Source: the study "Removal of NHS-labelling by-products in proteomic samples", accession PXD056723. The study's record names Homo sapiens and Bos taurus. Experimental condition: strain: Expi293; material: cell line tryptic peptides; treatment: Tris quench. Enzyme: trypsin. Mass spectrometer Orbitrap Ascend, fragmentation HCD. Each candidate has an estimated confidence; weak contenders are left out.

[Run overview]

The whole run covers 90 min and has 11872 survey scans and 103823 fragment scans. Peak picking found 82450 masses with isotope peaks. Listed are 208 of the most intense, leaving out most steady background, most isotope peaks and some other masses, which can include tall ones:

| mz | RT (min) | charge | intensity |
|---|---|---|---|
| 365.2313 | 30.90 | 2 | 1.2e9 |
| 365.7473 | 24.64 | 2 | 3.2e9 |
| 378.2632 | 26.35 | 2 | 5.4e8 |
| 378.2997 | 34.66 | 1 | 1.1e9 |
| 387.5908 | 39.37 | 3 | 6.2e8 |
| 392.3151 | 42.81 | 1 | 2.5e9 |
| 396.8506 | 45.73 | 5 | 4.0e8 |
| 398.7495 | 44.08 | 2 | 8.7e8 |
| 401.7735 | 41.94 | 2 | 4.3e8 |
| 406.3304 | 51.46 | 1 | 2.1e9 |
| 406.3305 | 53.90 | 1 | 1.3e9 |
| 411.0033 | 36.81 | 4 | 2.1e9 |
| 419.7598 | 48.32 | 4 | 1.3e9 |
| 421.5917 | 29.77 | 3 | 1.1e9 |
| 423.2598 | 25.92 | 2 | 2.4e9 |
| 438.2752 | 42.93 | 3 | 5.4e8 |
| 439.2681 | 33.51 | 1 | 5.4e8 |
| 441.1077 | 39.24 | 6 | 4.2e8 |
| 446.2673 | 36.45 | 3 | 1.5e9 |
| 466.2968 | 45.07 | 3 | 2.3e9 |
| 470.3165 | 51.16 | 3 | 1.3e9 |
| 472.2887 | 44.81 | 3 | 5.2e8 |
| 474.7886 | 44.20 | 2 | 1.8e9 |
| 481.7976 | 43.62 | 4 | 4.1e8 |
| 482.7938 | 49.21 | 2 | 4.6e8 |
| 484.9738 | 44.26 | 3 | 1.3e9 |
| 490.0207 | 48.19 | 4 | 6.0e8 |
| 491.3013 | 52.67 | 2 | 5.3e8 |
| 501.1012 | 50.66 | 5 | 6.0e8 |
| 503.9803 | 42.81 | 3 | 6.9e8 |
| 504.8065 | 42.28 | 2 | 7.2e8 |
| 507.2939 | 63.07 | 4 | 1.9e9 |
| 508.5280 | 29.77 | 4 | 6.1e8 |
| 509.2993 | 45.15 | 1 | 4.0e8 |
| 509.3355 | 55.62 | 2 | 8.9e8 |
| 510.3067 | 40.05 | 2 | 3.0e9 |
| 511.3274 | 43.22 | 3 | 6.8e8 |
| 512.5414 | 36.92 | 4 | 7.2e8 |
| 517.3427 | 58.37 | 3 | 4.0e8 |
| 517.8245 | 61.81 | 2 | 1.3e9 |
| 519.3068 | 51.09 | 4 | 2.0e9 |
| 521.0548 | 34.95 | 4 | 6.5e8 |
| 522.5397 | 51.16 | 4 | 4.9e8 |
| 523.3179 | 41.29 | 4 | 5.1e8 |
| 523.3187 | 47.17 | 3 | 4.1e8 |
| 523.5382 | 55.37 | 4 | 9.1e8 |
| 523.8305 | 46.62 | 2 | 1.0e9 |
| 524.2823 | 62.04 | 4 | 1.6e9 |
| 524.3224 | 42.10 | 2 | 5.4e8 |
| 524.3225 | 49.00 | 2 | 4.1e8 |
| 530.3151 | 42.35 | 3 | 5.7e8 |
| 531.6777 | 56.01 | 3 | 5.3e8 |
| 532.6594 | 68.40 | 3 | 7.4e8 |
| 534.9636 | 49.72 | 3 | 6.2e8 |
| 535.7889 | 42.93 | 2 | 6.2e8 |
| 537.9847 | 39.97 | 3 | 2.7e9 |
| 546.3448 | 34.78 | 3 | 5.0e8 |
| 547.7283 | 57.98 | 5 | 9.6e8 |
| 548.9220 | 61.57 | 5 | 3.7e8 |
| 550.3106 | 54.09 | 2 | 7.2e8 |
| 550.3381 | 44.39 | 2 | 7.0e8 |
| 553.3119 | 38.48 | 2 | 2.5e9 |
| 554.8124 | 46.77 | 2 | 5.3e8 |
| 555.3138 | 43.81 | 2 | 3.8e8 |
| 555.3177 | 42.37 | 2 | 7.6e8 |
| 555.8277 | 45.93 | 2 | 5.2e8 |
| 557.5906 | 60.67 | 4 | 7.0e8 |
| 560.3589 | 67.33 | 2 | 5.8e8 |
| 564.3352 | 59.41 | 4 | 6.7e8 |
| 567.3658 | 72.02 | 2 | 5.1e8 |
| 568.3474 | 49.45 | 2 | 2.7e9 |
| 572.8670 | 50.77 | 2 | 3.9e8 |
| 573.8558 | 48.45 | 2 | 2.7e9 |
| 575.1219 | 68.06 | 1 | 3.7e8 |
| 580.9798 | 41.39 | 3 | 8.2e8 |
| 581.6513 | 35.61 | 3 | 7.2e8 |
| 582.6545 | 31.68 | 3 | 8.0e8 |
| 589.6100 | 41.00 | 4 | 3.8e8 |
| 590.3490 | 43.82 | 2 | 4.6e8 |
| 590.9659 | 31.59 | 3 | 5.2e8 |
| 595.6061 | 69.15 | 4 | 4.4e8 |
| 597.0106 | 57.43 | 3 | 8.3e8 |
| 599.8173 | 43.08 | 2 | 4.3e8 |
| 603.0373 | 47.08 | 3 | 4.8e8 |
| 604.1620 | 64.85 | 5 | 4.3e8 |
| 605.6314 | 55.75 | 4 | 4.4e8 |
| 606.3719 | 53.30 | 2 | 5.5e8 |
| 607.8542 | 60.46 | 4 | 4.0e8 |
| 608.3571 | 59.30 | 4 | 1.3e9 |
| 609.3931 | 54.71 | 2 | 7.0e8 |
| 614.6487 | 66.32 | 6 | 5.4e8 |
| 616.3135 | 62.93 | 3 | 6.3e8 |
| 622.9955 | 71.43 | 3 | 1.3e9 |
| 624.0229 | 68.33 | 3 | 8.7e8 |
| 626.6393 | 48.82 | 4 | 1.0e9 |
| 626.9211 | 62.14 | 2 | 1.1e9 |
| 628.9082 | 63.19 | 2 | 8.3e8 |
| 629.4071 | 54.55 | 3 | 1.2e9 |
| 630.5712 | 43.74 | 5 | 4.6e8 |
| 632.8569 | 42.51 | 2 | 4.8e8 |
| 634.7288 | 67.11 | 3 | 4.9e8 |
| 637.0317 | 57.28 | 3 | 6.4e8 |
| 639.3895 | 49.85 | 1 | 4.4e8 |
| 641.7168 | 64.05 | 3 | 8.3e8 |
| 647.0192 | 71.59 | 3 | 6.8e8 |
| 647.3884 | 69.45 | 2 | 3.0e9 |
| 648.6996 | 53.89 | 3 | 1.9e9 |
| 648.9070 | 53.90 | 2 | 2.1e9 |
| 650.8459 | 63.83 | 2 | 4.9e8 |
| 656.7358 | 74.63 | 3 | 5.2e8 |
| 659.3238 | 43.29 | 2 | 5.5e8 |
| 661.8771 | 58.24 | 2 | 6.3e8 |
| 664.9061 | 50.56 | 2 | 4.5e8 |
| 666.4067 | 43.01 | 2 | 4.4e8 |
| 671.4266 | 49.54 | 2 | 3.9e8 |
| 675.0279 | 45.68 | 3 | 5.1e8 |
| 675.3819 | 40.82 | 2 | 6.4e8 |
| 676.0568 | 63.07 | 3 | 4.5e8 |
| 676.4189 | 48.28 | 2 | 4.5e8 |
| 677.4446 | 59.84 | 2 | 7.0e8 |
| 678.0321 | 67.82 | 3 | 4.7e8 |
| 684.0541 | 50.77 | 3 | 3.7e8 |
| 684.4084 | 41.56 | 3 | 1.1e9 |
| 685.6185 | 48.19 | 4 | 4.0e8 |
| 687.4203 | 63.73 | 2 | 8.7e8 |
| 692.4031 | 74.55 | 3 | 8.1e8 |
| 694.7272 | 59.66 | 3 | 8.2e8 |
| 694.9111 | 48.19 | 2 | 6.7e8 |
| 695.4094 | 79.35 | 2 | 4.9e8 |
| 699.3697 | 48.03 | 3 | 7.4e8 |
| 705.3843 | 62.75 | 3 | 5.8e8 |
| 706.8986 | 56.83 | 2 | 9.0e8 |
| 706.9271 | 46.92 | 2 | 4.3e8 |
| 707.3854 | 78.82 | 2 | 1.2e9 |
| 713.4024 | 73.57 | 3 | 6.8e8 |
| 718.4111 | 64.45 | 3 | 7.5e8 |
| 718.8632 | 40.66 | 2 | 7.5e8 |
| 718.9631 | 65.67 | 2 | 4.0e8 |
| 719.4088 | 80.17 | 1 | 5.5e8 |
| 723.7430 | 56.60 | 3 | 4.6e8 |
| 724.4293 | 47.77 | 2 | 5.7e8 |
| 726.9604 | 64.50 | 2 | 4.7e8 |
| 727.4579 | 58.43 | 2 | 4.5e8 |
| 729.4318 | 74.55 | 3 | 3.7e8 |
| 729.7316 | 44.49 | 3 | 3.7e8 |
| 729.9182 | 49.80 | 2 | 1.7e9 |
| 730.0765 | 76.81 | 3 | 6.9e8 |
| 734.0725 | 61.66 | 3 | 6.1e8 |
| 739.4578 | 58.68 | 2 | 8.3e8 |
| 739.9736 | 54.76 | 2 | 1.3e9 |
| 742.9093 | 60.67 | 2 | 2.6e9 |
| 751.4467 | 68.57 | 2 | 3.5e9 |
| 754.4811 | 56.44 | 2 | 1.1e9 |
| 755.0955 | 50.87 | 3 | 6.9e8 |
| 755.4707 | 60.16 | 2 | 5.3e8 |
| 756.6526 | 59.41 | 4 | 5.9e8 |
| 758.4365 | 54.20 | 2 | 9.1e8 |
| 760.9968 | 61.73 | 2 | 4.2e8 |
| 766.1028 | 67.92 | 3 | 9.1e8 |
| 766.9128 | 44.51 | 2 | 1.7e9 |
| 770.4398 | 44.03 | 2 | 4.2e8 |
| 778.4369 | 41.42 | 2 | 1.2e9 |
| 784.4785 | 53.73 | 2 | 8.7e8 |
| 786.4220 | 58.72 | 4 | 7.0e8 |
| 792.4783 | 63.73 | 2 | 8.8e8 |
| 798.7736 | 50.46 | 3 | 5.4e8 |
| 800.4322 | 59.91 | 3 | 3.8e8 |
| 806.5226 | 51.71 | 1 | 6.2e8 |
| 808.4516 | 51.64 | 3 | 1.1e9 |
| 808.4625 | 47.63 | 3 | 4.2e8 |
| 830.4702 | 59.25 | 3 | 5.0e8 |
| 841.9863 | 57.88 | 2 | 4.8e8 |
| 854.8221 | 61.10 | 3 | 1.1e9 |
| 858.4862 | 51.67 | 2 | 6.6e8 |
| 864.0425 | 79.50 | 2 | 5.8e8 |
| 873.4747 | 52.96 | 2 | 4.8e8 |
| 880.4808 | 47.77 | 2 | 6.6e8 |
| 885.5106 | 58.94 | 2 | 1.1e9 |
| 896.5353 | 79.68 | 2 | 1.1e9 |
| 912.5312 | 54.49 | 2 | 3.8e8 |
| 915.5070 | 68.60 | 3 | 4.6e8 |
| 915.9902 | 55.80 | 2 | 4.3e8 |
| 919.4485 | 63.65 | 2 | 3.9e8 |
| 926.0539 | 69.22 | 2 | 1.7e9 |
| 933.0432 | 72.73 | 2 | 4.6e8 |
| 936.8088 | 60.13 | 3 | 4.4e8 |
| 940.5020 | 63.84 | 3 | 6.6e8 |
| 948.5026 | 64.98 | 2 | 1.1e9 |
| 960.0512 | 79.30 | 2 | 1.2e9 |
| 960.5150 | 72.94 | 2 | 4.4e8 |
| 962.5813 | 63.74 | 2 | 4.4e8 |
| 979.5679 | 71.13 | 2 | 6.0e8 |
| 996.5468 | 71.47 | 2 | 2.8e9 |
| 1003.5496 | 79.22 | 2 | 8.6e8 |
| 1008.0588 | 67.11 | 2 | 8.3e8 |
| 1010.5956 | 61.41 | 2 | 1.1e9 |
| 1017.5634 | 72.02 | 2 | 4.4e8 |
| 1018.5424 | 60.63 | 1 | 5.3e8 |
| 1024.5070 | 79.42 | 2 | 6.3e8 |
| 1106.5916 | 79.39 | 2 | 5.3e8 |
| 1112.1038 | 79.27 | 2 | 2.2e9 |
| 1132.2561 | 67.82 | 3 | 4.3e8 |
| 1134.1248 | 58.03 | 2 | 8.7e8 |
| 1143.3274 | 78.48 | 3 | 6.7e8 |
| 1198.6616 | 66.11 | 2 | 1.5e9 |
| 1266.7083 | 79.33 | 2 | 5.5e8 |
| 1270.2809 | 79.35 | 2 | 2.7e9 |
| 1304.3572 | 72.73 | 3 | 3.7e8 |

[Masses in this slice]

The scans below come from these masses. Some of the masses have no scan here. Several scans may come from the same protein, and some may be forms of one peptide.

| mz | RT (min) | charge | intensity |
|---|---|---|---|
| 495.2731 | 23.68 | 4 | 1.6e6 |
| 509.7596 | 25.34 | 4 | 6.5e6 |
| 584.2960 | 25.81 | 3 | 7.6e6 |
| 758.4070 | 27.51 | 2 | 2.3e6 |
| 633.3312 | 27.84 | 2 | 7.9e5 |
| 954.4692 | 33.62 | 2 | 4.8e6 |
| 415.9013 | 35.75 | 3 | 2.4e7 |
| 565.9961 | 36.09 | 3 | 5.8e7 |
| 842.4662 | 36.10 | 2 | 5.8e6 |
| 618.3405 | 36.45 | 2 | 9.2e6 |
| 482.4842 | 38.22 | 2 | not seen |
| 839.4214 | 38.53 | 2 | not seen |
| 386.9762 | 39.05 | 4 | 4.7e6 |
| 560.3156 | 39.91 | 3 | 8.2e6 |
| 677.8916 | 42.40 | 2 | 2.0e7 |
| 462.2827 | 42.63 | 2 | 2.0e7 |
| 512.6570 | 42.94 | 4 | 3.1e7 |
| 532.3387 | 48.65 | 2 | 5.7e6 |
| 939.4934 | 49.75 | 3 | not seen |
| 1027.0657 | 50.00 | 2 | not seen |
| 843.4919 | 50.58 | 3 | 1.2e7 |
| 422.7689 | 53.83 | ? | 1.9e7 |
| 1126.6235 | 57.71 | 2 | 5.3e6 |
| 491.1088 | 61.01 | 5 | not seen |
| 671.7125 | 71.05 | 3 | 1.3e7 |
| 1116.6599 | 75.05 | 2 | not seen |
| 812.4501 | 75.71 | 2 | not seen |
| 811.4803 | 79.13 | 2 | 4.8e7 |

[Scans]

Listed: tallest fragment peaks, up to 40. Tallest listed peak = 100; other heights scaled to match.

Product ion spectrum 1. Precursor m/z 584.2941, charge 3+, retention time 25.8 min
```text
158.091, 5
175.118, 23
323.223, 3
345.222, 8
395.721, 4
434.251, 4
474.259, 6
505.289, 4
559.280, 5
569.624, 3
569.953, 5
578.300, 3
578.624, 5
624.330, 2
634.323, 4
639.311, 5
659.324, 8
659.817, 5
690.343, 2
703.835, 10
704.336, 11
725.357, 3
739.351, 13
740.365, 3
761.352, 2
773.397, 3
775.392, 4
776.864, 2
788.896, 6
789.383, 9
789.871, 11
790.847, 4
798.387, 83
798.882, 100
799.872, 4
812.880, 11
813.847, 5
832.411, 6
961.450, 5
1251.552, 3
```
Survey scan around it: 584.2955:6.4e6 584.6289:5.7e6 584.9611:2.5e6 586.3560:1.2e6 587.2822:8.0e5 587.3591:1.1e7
Likeliest peptide: [TMTpro]-EAEREGATEEAVR
Posterior probability: 0.99
Could also be: none
Fragment ions: 158.091: y1-NH3 | 175.118: y1 | 345.222: y3 | 395.721: b4 2+ | 434.251: b1 | 474.259: y4 | 505.289: b2 | 559.280: y10 2+ | 578.300: parent-H2O 3+ | 578.624: parent-NH3 3+ | 634.323: b3 | 639.311: b9 2+ | 659.324: y12 2+ | 703.835: b10 2+ | 704.336: b10 2+ isotope | 739.351: b11 2+ | 773.397: b4-NH3 | 775.392: y7 | 788.896: b12 2+ | 832.411: y8 | 961.450: y9

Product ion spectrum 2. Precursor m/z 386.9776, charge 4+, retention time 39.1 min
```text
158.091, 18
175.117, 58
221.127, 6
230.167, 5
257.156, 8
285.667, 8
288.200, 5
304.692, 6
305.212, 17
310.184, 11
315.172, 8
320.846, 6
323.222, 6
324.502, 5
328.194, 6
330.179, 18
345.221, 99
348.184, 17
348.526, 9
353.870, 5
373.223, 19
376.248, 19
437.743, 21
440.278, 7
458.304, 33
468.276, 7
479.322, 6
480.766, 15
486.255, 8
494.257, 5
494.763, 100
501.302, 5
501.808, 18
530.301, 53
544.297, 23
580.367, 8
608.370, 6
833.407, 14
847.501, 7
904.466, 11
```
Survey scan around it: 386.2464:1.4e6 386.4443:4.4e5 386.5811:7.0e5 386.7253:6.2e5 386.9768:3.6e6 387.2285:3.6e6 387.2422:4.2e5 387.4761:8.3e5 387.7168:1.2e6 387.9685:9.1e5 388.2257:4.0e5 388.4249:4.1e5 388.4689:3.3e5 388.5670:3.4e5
Likeliest peptide: [TMTpro]-FRHENVIGIR
Posterior probability: 0.99
Could also be: none
Fragment ions: 158.091: y1-NH3 | 175.117: y1 | 288.200: y2 | 304.692: b2 2+ | 305.212: whole tag | 328.194: y3-NH3 | 330.179: b5 3+ | 345.221: y3 | 373.223: b3 2+ | 437.743: b4 2+ | 458.304: y4 | 486.255: b5-NH3 2+ | 494.763: b5 2+ | 544.297: b6 2+

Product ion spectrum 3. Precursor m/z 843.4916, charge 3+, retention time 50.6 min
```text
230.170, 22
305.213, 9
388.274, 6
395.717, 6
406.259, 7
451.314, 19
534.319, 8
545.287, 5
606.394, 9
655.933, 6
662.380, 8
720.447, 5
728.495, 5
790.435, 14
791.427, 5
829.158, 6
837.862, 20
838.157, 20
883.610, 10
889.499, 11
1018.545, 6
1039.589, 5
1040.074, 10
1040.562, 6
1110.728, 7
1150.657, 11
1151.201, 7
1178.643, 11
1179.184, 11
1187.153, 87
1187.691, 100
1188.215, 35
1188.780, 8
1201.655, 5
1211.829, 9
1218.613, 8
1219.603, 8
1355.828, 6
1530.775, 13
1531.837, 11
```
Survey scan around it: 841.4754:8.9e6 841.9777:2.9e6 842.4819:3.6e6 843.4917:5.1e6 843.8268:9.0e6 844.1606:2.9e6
Likeliest peptide: [TMTpro]-TQQQVEAEVTNIK[TMTpro]K[TMTpro]
Posterior probability: 0.99
Could also be: none
Fragment ions: 305.213: whole tag | 406.259: b1 | 451.314: y1 | 534.319: b2 | 606.394: y5 2+ | 655.933: y6 2+ | 662.380: b3 | 720.447: y7 2+ | 790.435: b4 | 883.610: y2 | 889.499: b5 | 1018.545: b6 | 1039.589: b13 2+ | 1110.728: y4 | 1218.613: b8

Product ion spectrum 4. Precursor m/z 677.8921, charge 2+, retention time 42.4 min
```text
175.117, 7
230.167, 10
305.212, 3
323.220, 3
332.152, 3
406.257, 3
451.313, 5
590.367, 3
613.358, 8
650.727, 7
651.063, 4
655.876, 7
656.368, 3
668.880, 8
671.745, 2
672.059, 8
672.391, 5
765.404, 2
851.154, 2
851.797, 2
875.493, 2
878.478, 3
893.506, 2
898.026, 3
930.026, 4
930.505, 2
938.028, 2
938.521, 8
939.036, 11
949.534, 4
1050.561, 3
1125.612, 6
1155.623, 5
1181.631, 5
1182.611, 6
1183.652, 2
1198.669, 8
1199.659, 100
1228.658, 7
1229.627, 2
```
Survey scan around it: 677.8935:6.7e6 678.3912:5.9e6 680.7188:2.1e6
Likeliest peptide: [TMTpro]-TALTTTISSR
Posterior probability: 0.90
Could also be: none
Fragment ions: 175.117: y1 | 305.212: whole tag | 332.152: y3-NH3 | 406.257: b1 | 590.367: b3 | 668.880: parent-H2O 2+ | 765.404: y7 | 875.493: b6-H2O | 878.478: y8 | 893.506: b6 | 949.534: y9

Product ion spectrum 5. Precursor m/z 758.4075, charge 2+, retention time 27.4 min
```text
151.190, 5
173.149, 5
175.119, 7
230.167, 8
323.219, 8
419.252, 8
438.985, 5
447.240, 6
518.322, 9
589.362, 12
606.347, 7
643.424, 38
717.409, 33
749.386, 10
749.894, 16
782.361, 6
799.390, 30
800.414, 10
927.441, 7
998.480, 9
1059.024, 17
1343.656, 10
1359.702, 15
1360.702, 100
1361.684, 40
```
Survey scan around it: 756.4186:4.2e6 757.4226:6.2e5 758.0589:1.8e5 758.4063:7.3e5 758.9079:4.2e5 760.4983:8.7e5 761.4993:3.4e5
Likeliest peptide: [TMTpro]-NVAQPPASSQGR
Posterior probability: 0.90
Could also be: none
Fragment ions: 175.119: y1 | 419.252: b1 | 518.322: b2 | 589.362: b3 | 717.409: b4 | 749.386: parent-H2O 2+ | 749.894: parent-NH3 2+ | 782.361: y8-NH3 | 799.390: y8 | 927.441: y9 | 998.480: y10

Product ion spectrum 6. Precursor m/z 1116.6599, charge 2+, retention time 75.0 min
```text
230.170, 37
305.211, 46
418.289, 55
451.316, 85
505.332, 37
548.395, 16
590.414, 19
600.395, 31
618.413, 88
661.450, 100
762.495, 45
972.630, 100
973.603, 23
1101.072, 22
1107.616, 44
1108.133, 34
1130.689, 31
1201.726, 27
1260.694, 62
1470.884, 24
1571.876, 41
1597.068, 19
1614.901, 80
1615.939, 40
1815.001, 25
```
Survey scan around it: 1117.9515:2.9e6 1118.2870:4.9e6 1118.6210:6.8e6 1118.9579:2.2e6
Likeliest peptide: [TMTpro]-ISLPGQMAGTPITPLK[TMTpro]
Posterior probability: 0.99
Could also be: none
Fragment ions: 305.211: whole tag | 418.289: b1 | 451.316: y1 | 505.332: b2 | 590.414: a3 | 600.395: b3-H2O | 618.413: b3 | 661.450: y3 | 762.495: y4 | 972.630: y6 | 1108.133: parent-NH3 2+ | 1130.689: y8 | 1201.726: y9 | 1260.694: b10 | 1571.876: b13 | 1614.901: y13 | 1815.001: y15

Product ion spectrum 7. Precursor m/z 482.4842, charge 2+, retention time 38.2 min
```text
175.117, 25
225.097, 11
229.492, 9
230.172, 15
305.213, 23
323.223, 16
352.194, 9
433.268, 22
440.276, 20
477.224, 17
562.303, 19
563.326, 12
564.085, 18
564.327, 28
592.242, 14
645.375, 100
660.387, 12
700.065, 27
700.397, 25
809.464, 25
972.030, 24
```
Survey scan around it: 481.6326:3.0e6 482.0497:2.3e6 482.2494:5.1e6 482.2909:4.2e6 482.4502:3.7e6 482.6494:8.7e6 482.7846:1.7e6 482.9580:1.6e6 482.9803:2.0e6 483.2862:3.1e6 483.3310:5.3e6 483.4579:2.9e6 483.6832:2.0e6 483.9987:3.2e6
Likeliest peptide: unidentified

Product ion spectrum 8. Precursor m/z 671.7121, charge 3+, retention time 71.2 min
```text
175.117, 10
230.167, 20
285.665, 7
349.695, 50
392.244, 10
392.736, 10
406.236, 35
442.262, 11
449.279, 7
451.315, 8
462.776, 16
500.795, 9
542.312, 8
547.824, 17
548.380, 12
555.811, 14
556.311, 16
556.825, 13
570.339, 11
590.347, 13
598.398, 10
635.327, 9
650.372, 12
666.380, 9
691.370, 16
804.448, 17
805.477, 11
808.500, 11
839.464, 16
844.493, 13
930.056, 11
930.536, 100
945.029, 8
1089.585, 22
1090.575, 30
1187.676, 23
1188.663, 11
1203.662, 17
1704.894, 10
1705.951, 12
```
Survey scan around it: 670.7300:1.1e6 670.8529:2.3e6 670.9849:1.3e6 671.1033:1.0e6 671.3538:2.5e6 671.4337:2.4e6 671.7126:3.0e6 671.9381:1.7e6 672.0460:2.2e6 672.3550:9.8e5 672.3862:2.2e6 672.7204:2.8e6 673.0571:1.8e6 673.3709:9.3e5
Likeliest peptide: [TMTpro]-HQQLLGEVLTQLSSR
Posterior probability: 0.99
Could also be: none
Fragment ions: 175.117: y1 | 285.665: b2 2+ | 349.695: b3 2+ | 406.236: b4 2+ | 442.262: b1 | 462.776: b5 2+ | 555.811: b7 2+ | 556.311: b7 2+ isotope | 570.339: b2 | 691.370: y6 | 804.448: y7 | 1089.585: y10

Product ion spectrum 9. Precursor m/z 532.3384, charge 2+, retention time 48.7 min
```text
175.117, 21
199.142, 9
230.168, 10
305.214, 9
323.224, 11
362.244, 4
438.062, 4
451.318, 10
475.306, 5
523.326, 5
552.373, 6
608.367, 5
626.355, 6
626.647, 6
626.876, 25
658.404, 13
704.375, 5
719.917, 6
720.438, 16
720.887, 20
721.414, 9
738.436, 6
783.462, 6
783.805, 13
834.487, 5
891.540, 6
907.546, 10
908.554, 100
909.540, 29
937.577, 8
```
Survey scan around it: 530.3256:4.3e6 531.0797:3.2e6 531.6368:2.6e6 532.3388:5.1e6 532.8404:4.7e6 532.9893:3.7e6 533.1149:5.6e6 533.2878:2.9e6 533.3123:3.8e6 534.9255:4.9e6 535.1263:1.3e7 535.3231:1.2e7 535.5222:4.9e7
Likeliest peptide: no peptide assigned

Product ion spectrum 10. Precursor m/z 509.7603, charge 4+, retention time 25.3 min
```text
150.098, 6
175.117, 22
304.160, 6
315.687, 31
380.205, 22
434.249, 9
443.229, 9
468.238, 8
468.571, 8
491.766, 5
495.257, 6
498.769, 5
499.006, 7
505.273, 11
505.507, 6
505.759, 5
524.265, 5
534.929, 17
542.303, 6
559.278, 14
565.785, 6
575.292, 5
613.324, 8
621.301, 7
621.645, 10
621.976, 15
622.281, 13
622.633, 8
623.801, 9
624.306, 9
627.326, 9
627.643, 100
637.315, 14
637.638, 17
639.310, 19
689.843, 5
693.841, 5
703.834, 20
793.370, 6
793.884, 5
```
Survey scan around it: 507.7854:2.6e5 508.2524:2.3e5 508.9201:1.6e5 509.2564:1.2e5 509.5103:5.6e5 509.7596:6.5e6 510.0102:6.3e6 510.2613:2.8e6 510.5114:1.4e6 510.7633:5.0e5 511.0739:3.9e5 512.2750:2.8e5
Relative to scan 1, the neutral mass is about 285.15 Da heavier. Shared peaks include that scan's b1, b9 2+, b10 2+ and y1.
Likeliest peptide: [TMTpro]-EAEREGATEEAVRER
Posterior probability: 0.99
Could also be: none
Fragment ions: 175.117: y1 | 304.160: y2 | 315.687: y5 2+ | 380.205: y6 2+ | 434.249: b1 | 443.229: y3-NH3 | 468.238: y12 3+ | 468.571: y12 3+ isotope | 495.257: y8 2+ | 505.507: parent-NH3 4+ | 505.759: parent-NH3 4+ isotope | 524.265: b7 2+ | 534.929: y14 3+ | 542.303: y4-NH3 | 559.278: y10 2+ | 565.785: b8-H2O 2+ | 621.301: b14 3+ | 623.801: y11 2+ | 624.306: y11 2+ isotope | 639.310: b9 2+ | 703.834: b10 2+ | 793.370: y14-NH3 2+

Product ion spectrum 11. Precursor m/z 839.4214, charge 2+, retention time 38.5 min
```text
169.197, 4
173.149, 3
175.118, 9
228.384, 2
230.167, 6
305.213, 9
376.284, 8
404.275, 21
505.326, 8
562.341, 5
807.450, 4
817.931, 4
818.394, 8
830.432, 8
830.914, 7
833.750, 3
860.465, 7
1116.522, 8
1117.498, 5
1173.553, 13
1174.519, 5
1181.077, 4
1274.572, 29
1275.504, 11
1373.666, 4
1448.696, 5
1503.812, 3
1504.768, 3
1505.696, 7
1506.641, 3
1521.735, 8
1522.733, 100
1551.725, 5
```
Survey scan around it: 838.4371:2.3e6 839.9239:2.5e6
Likeliest peptide: [TMTpro]-VTGPGGSPC[Carbamidomethyl]LGSER
Posterior probability: 0.90
Could also be: none
Fragment ions: 175.118: y1 | 305.213: whole tag | 376.284: a1 | 404.275: b1 | 505.326: b2 | 562.341: b3 | 818.394: y7 | 830.432: parent-H2O 2+ | 830.914: parent-NH3 2+ | 860.465: b7 | 1116.522: y11 | 1173.553: y12 | 1274.572: y13

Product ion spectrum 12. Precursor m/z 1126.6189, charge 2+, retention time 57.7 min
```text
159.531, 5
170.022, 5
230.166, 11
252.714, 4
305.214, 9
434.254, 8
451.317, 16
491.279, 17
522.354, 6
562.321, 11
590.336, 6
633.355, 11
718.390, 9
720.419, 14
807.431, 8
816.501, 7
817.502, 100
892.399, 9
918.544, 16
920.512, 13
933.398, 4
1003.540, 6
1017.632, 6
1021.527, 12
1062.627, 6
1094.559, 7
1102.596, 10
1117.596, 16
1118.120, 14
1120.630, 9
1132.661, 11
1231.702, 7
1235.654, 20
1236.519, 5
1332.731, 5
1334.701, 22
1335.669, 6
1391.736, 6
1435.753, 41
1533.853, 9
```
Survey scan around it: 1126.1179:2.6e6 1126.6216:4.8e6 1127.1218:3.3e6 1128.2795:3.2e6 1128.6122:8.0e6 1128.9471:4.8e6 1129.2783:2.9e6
Likeliest peptide: [TMTpro]-ADAASSLTVDVTPPTAK[TMTpro]
Posterior probability: 0.99
Could also be: none
Fragment ions: 305.214: whole tag | 451.317: y1 | 491.279: b2 | 522.354: y2 | 562.321: b3 | 633.355: b4 | 807.431: b6 | 817.502: y5 | 918.544: y6 | 920.512: b7 | 1003.540: b8-H2O | 1017.632: y7 | 1102.596: b9-H2O | 1118.120: parent-NH3 2+ | 1120.630: b9 | 1132.661: y8 | 1231.702: y9 | 1235.654: b10 | 1334.701: b11 | 1435.753: b12

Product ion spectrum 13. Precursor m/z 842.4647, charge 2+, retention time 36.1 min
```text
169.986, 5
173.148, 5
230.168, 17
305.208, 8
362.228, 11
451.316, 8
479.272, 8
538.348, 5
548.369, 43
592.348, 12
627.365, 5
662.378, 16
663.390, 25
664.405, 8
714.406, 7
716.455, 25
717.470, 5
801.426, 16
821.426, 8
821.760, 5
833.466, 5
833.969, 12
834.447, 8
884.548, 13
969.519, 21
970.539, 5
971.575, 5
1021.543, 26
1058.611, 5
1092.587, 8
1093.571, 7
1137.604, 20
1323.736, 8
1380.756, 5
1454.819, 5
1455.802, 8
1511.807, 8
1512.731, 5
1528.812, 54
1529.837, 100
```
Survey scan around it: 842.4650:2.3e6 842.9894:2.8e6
Likeliest peptide: [TMTpro]-SSIAPEEQSK[TMTpro]
Posterior probability: 0.99
Could also be: none
Fragment ions: 451.316: y1 | 479.272: b2 | 538.348: y2 | 592.348: b3 | 663.390: b4 | 833.466: parent-H2O 2+ | 833.969: parent-NH3 2+ | 1021.543: y6 | 1092.587: y7
Probable second peptide in the scan: [TMTpro]-GPPASSPAPAPK[TMTpro], 2+, precursor 842.99. Ions: 548.369: y2 | 714.406: b5 | 716.455: y4 | 884.548: y6 | 969.519: b8 | 971.575: y7 | 1058.611: y8

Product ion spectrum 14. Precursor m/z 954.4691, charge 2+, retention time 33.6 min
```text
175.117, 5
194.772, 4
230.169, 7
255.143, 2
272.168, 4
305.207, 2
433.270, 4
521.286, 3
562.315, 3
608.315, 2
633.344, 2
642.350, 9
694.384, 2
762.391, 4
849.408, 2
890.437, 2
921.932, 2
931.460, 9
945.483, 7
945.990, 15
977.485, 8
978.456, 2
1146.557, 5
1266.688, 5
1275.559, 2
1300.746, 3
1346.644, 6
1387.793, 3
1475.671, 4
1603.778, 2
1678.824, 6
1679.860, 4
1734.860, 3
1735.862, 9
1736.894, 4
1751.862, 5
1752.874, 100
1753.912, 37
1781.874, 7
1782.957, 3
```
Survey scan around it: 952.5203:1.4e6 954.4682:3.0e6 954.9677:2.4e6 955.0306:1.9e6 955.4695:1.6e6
Likeliest peptide: [TMTpro]-QEAESQPC[Carbamidomethyl]TSTLPR
Posterior probability: 0.99
Could also be: none
Fragment ions: 175.117: y1 | 255.143: y2-NH3 | 272.168: y2 | 433.270: b1 | 562.315: b2 | 633.344: b3 | 762.391: b4 | 849.408: b5 | 931.460: y8 | 945.483: parent-H2O 2+ | 945.990: parent-H2O 2+ isotope | 977.485: b6 | 1146.557: y10 | 1346.644: y12 | 1475.671: y13

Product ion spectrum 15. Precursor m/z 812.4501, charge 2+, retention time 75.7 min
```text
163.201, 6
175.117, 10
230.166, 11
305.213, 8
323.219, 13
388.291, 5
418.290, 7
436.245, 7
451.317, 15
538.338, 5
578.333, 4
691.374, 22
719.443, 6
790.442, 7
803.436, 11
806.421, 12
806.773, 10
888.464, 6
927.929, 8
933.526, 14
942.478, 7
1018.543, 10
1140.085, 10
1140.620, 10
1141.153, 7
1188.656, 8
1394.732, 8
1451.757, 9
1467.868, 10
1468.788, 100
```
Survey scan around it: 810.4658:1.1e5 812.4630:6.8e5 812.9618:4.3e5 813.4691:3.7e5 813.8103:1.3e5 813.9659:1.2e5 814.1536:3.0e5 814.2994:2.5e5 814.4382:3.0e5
Likeliest peptide: [TMTpro]-MGLLVDLTNTSR
Posterior probability: 0.90
Could also be: none
Fragment ions: 175.117: y1 | 305.213: whole tag | 436.245: b1 | 691.374: y6 | 719.443: b4 | 803.436: parent-H2O 2+ | 933.526: b6 | 1018.543: y9 | 1188.656: y11

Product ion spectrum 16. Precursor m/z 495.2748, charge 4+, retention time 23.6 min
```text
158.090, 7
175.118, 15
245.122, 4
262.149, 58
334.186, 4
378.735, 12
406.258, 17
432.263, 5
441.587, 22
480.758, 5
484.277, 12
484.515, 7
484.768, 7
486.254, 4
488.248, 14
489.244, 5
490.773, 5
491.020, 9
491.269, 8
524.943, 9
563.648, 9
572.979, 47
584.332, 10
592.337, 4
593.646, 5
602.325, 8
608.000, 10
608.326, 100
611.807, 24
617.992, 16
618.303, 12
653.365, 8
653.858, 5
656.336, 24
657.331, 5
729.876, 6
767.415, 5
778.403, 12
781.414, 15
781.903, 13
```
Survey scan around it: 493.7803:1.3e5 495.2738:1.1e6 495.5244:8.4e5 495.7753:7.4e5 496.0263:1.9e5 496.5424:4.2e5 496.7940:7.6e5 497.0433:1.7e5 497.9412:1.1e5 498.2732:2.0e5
Likeliest peptide: [TMTpro]-TPPRPQGQRPAPESR
Posterior probability: 0.90
Could also be: none
Fragment ions: 158.090: y1-NH3 | 175.118: y1 | 245.122: y2-NH3 | 262.149: y2 | 378.735: b4 2+ | 406.258: b1 | 441.587: b9 3+ | 488.248: y4 | 490.773: parent-H2O 4+ | 491.020: parent-NH3 4+ | 491.269: parent-NH3 4+ isotope | 524.943: y14 3+ | 572.979: b13 3+ | 611.807: y11 2+ | 653.365: b9-NH3 2+ | 656.336: y6 | 729.876: y13-NH3 2+ | 778.403: y14-NH3 2+

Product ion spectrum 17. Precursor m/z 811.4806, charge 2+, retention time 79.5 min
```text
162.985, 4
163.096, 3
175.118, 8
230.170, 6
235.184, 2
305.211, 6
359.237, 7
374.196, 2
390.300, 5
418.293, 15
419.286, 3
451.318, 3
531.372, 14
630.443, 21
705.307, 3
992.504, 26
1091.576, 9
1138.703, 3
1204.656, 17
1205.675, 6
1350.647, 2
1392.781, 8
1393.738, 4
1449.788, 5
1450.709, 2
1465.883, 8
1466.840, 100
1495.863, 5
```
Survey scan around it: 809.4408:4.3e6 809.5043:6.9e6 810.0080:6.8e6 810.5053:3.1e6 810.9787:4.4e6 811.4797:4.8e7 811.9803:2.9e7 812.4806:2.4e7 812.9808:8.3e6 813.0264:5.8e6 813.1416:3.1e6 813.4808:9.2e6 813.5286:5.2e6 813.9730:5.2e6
Likeliest peptide: [TMTpro]-LLVPYLMEAIR
Posterior probability: 0.99
Could also be: none
Fragment ions: 175.118: y1 | 305.211: whole tag | 359.237: y3 | 390.300: a1 | 418.293: b1 | 531.372: b2 | 630.443: b3 | 992.504: y8 | 1091.576: y9 | 1204.656: y10

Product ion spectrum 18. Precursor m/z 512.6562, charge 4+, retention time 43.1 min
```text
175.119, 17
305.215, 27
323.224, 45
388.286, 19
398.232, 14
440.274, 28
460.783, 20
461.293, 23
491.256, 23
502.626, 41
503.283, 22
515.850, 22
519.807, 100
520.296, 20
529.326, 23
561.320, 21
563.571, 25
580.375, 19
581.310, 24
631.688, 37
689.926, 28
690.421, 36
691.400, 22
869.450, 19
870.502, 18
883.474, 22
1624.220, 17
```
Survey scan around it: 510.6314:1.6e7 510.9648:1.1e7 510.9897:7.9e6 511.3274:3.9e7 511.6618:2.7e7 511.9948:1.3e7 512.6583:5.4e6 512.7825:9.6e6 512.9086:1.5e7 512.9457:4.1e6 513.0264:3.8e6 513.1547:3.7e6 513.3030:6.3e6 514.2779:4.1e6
Likeliest peptide: unidentified

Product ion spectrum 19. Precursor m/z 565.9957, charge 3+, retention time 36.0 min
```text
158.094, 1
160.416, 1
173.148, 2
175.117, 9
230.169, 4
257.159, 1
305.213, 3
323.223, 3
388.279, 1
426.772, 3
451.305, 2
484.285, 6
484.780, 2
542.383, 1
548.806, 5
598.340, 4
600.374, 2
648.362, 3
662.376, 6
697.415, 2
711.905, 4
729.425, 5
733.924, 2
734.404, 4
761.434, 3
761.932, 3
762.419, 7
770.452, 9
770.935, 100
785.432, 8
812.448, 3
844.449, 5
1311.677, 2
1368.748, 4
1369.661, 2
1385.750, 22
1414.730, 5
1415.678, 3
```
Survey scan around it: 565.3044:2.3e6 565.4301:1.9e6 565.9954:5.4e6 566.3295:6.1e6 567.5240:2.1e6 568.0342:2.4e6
Likeliest peptide: [TMTpro]-K[TMTpro]DDEVQVVR
Posterior probability: 0.99
Could also be: none
Fragment ions: 158.094: y1-NH3 | 175.117: y1 | 257.159: y2-NH3 | 305.213: whole tag | 426.772: b2 2+ | 484.285: b3 2+ | 548.806: b4 2+ | 598.340: b5 2+ | 600.374: y5 | 662.376: b6 2+ | 711.905: b7 2+ | 729.425: y6 | 761.434: b8 2+ | 761.932: b8 2+ isotope | 844.449: y7

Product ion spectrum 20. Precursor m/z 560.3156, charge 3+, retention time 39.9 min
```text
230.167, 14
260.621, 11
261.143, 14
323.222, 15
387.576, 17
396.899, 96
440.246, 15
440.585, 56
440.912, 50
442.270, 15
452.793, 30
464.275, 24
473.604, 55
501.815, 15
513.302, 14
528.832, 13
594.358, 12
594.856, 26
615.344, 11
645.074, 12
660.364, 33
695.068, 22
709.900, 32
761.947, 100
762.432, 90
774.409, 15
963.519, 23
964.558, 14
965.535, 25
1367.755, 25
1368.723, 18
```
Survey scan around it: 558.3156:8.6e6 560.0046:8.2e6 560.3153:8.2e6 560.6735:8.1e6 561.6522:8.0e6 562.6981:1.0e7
Likeliest peptide: [TMTpro]-HQK[TMTpro]GEMVLE
Posterior probability: 0.90
Could also be: none
Fragment ions: 261.143: y2 | 442.270: b1 | 501.815: b3 2+ | 594.856: b5 2+ | 660.364: b6 2+ | 709.900: b7 2+

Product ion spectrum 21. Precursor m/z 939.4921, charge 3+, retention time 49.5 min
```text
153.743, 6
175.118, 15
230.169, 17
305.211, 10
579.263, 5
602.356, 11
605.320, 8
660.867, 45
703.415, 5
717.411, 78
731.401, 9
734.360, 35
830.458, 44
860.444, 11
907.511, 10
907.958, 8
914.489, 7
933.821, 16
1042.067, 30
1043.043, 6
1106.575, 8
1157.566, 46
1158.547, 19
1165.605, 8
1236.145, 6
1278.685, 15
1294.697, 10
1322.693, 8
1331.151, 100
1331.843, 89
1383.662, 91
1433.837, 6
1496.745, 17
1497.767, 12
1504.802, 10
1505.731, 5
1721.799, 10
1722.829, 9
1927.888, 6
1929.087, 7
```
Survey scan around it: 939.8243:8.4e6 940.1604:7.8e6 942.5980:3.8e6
Likeliest peptide: [TMTpro]-GGGEEPGK[TMTpro]LPEPAEEESQVLR
Posterior probability: 0.99
Could also be: none
Fragment ions: 175.118: y1 | 305.211: whole tag | 602.356: y5 | 605.320: b4 | 660.867: b8 2+ | 717.411: b9 2+ | 731.401: y6 | 734.360: b5 | 830.458: b11 2+ | 860.444: y7 | 914.489: b13 2+ | 933.821: parent-NH3 3+ | 1042.067: y16 2+ | 1106.575: y17 2+ | 1157.566: y10 | 1383.662: y12 | 1433.837: b9 | 1496.745: y13 | 1929.087: y14

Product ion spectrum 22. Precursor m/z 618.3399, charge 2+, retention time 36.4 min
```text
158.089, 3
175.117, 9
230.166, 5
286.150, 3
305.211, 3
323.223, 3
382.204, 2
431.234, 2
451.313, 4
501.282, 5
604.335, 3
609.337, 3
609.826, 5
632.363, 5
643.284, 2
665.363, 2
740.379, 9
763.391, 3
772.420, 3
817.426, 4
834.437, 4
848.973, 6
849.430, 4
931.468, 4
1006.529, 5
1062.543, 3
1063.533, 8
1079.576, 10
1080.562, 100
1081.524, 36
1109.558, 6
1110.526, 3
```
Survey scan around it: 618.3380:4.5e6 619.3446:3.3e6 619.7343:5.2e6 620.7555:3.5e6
Likeliest peptide: [TMTpro]-NGGVMAVGAR
Posterior probability: 0.90
Could also be: none
Fragment ions: 158.089: y1-NH3 | 175.117: y1 | 286.150: y3-NH3 | 305.211: whole tag | 609.337: parent-H2O 2+ | 609.826: parent-NH3 2+ | 632.363: b4 | 817.426: y9 | 834.437: b6

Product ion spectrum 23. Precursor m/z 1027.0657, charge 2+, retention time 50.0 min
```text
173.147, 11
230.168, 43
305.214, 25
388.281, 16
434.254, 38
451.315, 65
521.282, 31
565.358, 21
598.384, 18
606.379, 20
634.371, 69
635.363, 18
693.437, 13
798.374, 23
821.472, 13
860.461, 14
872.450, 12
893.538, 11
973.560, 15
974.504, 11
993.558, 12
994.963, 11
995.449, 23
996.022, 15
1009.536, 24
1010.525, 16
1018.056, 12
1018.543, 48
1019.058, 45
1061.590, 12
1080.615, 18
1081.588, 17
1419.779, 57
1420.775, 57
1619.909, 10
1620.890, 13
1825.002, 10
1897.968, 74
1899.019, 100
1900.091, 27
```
Likeliest peptide: [TMTpro]-ESLPELSTAQQNK[TMTpro]
Posterior probability: 0.99
Could also be: none
Fragment ions: 305.214: whole tag | 434.254: b1 | 451.315: y1 | 521.282: b2 | 565.358: y2 | 606.379: a3 | 634.371: b3 | 821.472: y4 | 860.461: b5 | 973.560: b6 | 993.558: y6 | 1018.056: parent-H2O 2+ | 1018.543: parent-NH3 2+ | 1080.615: y7 | 1419.779: y10 | 1420.775: y10 isotope | 1619.909: y12

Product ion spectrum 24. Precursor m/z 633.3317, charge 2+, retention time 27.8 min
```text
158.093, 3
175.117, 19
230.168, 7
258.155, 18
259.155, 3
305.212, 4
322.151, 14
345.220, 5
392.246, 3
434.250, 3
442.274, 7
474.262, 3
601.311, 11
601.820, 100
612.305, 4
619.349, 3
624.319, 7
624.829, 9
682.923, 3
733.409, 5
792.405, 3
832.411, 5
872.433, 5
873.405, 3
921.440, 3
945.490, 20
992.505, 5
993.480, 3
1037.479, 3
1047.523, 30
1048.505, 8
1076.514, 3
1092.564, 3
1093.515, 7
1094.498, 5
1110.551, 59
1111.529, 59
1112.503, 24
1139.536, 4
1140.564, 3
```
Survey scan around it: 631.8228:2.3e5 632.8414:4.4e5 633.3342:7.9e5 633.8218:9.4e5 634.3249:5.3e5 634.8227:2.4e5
Against scan 1, this peptide measures about 485.21 Da lighter. Recurring here: that scan's b1, y1, y3, y4 and y8.
Likeliest peptide: [TMTpro]-EGATEEAVR
Posterior probability: 0.90
Could also be: none
Fragment ions: 158.093: y1-NH3 | 175.117: y1 | 305.212: whole tag | 345.220: y3 | 434.250: b1 | 474.262: y4 | 624.319: parent-H2O 2+ | 624.829: parent-NH3 2+ | 792.405: b5 | 832.411: y8 | 921.440: b6

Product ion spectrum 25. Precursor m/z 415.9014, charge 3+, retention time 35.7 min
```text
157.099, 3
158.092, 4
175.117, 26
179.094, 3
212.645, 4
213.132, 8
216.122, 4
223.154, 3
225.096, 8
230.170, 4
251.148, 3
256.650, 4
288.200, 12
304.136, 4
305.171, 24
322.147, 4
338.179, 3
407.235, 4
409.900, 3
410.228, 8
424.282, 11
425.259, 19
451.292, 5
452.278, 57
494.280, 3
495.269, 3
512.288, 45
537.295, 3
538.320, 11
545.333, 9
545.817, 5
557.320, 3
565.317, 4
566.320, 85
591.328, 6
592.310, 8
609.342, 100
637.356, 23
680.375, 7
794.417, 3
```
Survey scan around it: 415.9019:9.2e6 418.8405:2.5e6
Likeliest peptide: [TMTpro]-FNAPSHIR
Posterior probability: 0.99
Could also be: none
Fragment ions: 158.092: y1-NH3 | 175.117: y1 | 213.132: y3 2+ | 223.154: int(HI-CO) | 225.096: int(SH) | 251.148: int(HI) | 256.650: y4 2+ | 288.200: y2 | 304.136: int(PSH-H2O) | 305.171: y5 2+ | 322.147: int(PSH) | 338.179: int(SHI) | 409.900: parent-H2O 3+ | 410.228: parent-NH3 3+ | 424.282: a1 | 425.259: y3 | 452.278: b1 | 494.280: y4-H2O | 512.288: y4 | 538.320: a2 | 566.320: b2 | 591.328: y5-H2O | 592.310: y5-NH3 | 609.342: y5 | 637.356: b3 | 680.375: y6 | 794.417: y7

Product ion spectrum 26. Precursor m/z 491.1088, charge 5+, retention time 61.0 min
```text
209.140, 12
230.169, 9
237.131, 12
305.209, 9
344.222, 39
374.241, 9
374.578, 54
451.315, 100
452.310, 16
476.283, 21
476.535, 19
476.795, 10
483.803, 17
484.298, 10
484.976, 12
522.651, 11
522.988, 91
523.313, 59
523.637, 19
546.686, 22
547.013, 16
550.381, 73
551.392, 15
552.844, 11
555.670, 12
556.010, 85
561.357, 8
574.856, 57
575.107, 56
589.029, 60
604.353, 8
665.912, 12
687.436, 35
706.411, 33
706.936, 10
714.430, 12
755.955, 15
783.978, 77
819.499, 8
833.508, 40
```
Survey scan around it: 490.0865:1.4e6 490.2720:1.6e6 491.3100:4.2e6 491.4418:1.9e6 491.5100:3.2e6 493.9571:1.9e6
Likeliest peptide: [TMTpro]-RK[TMTpro]LDLFANVVHVK[TMTpro]
Posterior probability: 0.99
Could also be: none
Fragment ions: 237.131: int(VH) | 305.209: whole tag | 344.222: y3 2+ | 374.578: b4 3+ | 451.315: y1 | 484.976: b7 3+ | 522.988: b8 3+ | 550.381: y2 | 552.844: b4-NH3 2+ | 556.010: b9 3+ | 561.357: b4 2+ | 589.029: b10 3+ | 665.912: y9 2+ | 687.436: y3 | 783.978: b8 2+ | 833.508: b9 2+

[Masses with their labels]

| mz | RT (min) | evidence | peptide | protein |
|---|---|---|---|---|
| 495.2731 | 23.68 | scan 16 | [TMTpro]-TPPRPQGQRPAPESR | RNF5 |
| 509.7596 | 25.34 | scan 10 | [TMTpro]-EAEREGATEEAVRER | MRI1 |
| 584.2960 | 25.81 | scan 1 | [TMTpro]-EAEREGATEEAVR | MRI1 |
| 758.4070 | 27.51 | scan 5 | [TMTpro]-NVAQPPASSQGR | LIN28B |
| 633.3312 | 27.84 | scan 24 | [TMTpro]-EGATEEAVR | MRI1 |
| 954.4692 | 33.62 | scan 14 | [TMTpro]-QEAESQPC[Carbamidomethyl]TSTLPR | LIN28B |
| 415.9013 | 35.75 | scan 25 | [TMTpro]-FNAPSHIR | RPL26 |
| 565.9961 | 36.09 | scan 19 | [TMTpro]-K[TMTpro]DDEVQVVR | RPL26 (or a close relative) |
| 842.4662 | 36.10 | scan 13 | [TMTpro]-SSIAPEEQSK[TMTpro] | LIN28B |
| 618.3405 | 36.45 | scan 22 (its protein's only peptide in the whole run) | [TMTpro]-NGGVMAVGAR | TACO1 (rests on one peptide) |
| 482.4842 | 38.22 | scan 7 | unlabelled | - |
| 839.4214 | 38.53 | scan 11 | [TMTpro]-VTGPGGSPC[Carbamidomethyl]LGSER | LIN28B |
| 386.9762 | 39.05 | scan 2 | [TMTpro]-FRHENVIGIR | MAPK3 |
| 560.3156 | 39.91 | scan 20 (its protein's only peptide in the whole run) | [TMTpro]-HQK[TMTpro]GEMVLE | DEGS1 (rests on one peptide) |
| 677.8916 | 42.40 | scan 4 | [TMTpro]-TALTTTISSR | MRI1 |
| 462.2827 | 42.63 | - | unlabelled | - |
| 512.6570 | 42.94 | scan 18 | unlabelled | - |
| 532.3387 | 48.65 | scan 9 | unlabelled | - |
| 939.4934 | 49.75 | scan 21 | [TMTpro]-GGGEEPGK[TMTpro]LPEPAEEESQVLR | LIN28B |
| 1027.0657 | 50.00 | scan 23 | [TMTpro]-ESLPELSTAQQNK[TMTpro] | COPS7B |
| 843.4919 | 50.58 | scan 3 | [TMTpro]-TQQQVEAEVTNIK[TMTpro]K[TMTpro] | COPS7B |
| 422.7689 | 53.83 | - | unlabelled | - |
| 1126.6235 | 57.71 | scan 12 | [TMTpro]-ADAASSLTVDVTPPTAK[TMTpro] | GORASP2 |
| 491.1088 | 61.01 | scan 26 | [TMTpro]-RK[TMTpro]LDLFANVVHVK[TMTpro] | IDH3B |
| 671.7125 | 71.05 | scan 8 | [TMTpro]-HQQLLGEVLTQLSSR | CUL1 |
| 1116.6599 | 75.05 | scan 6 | [TMTpro]-ISLPGQMAGTPITPLK[TMTpro] | GORASP2 |
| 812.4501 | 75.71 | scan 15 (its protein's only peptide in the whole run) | [TMTpro]-MGLLVDLTNTSR | RNGTT (rests on one peptide) |
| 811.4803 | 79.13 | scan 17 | [TMTpro]-LLVPYLMEAIR | HADH |

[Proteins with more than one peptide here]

- Scans 1, 4, 10 and 24: 4 peptides of Methylthioribose-1-phosphate isomerase (MRI1, Q9BV20). These scans cover residues 110-124 and 351-360 of its 369 residues.
- Scans 3 and 23: 2 peptides of COP9 signalosome complex subunit 7b (COPS7B, Q9H9Q2). These scans cover residues 83-95 and 205-218 of its 264 residues.
- Scans 5, 11, 13, 14 and 21: 5 peptides of Protein lin-28 homolog B (LIN28B, Q6ZN17). These scans cover residues 9-29, 99-112, 168-193 and 230-239 of its 250 residues.
- Scans 6 and 12: 2 peptides of Golgi reassembly-stacking protein 2 (GORASP2, Q9H8Y8). These scans cover residues 213-228 and 404-420 of its 452 residues.
- Scans 19 and 25: 2 peptides of Large ribosomal subunit protein uL24 (RPL26, P61254). These scans cover residues 19-26 and 51-59 of its 145 residues. 1 of the peptides could also come from a close relative.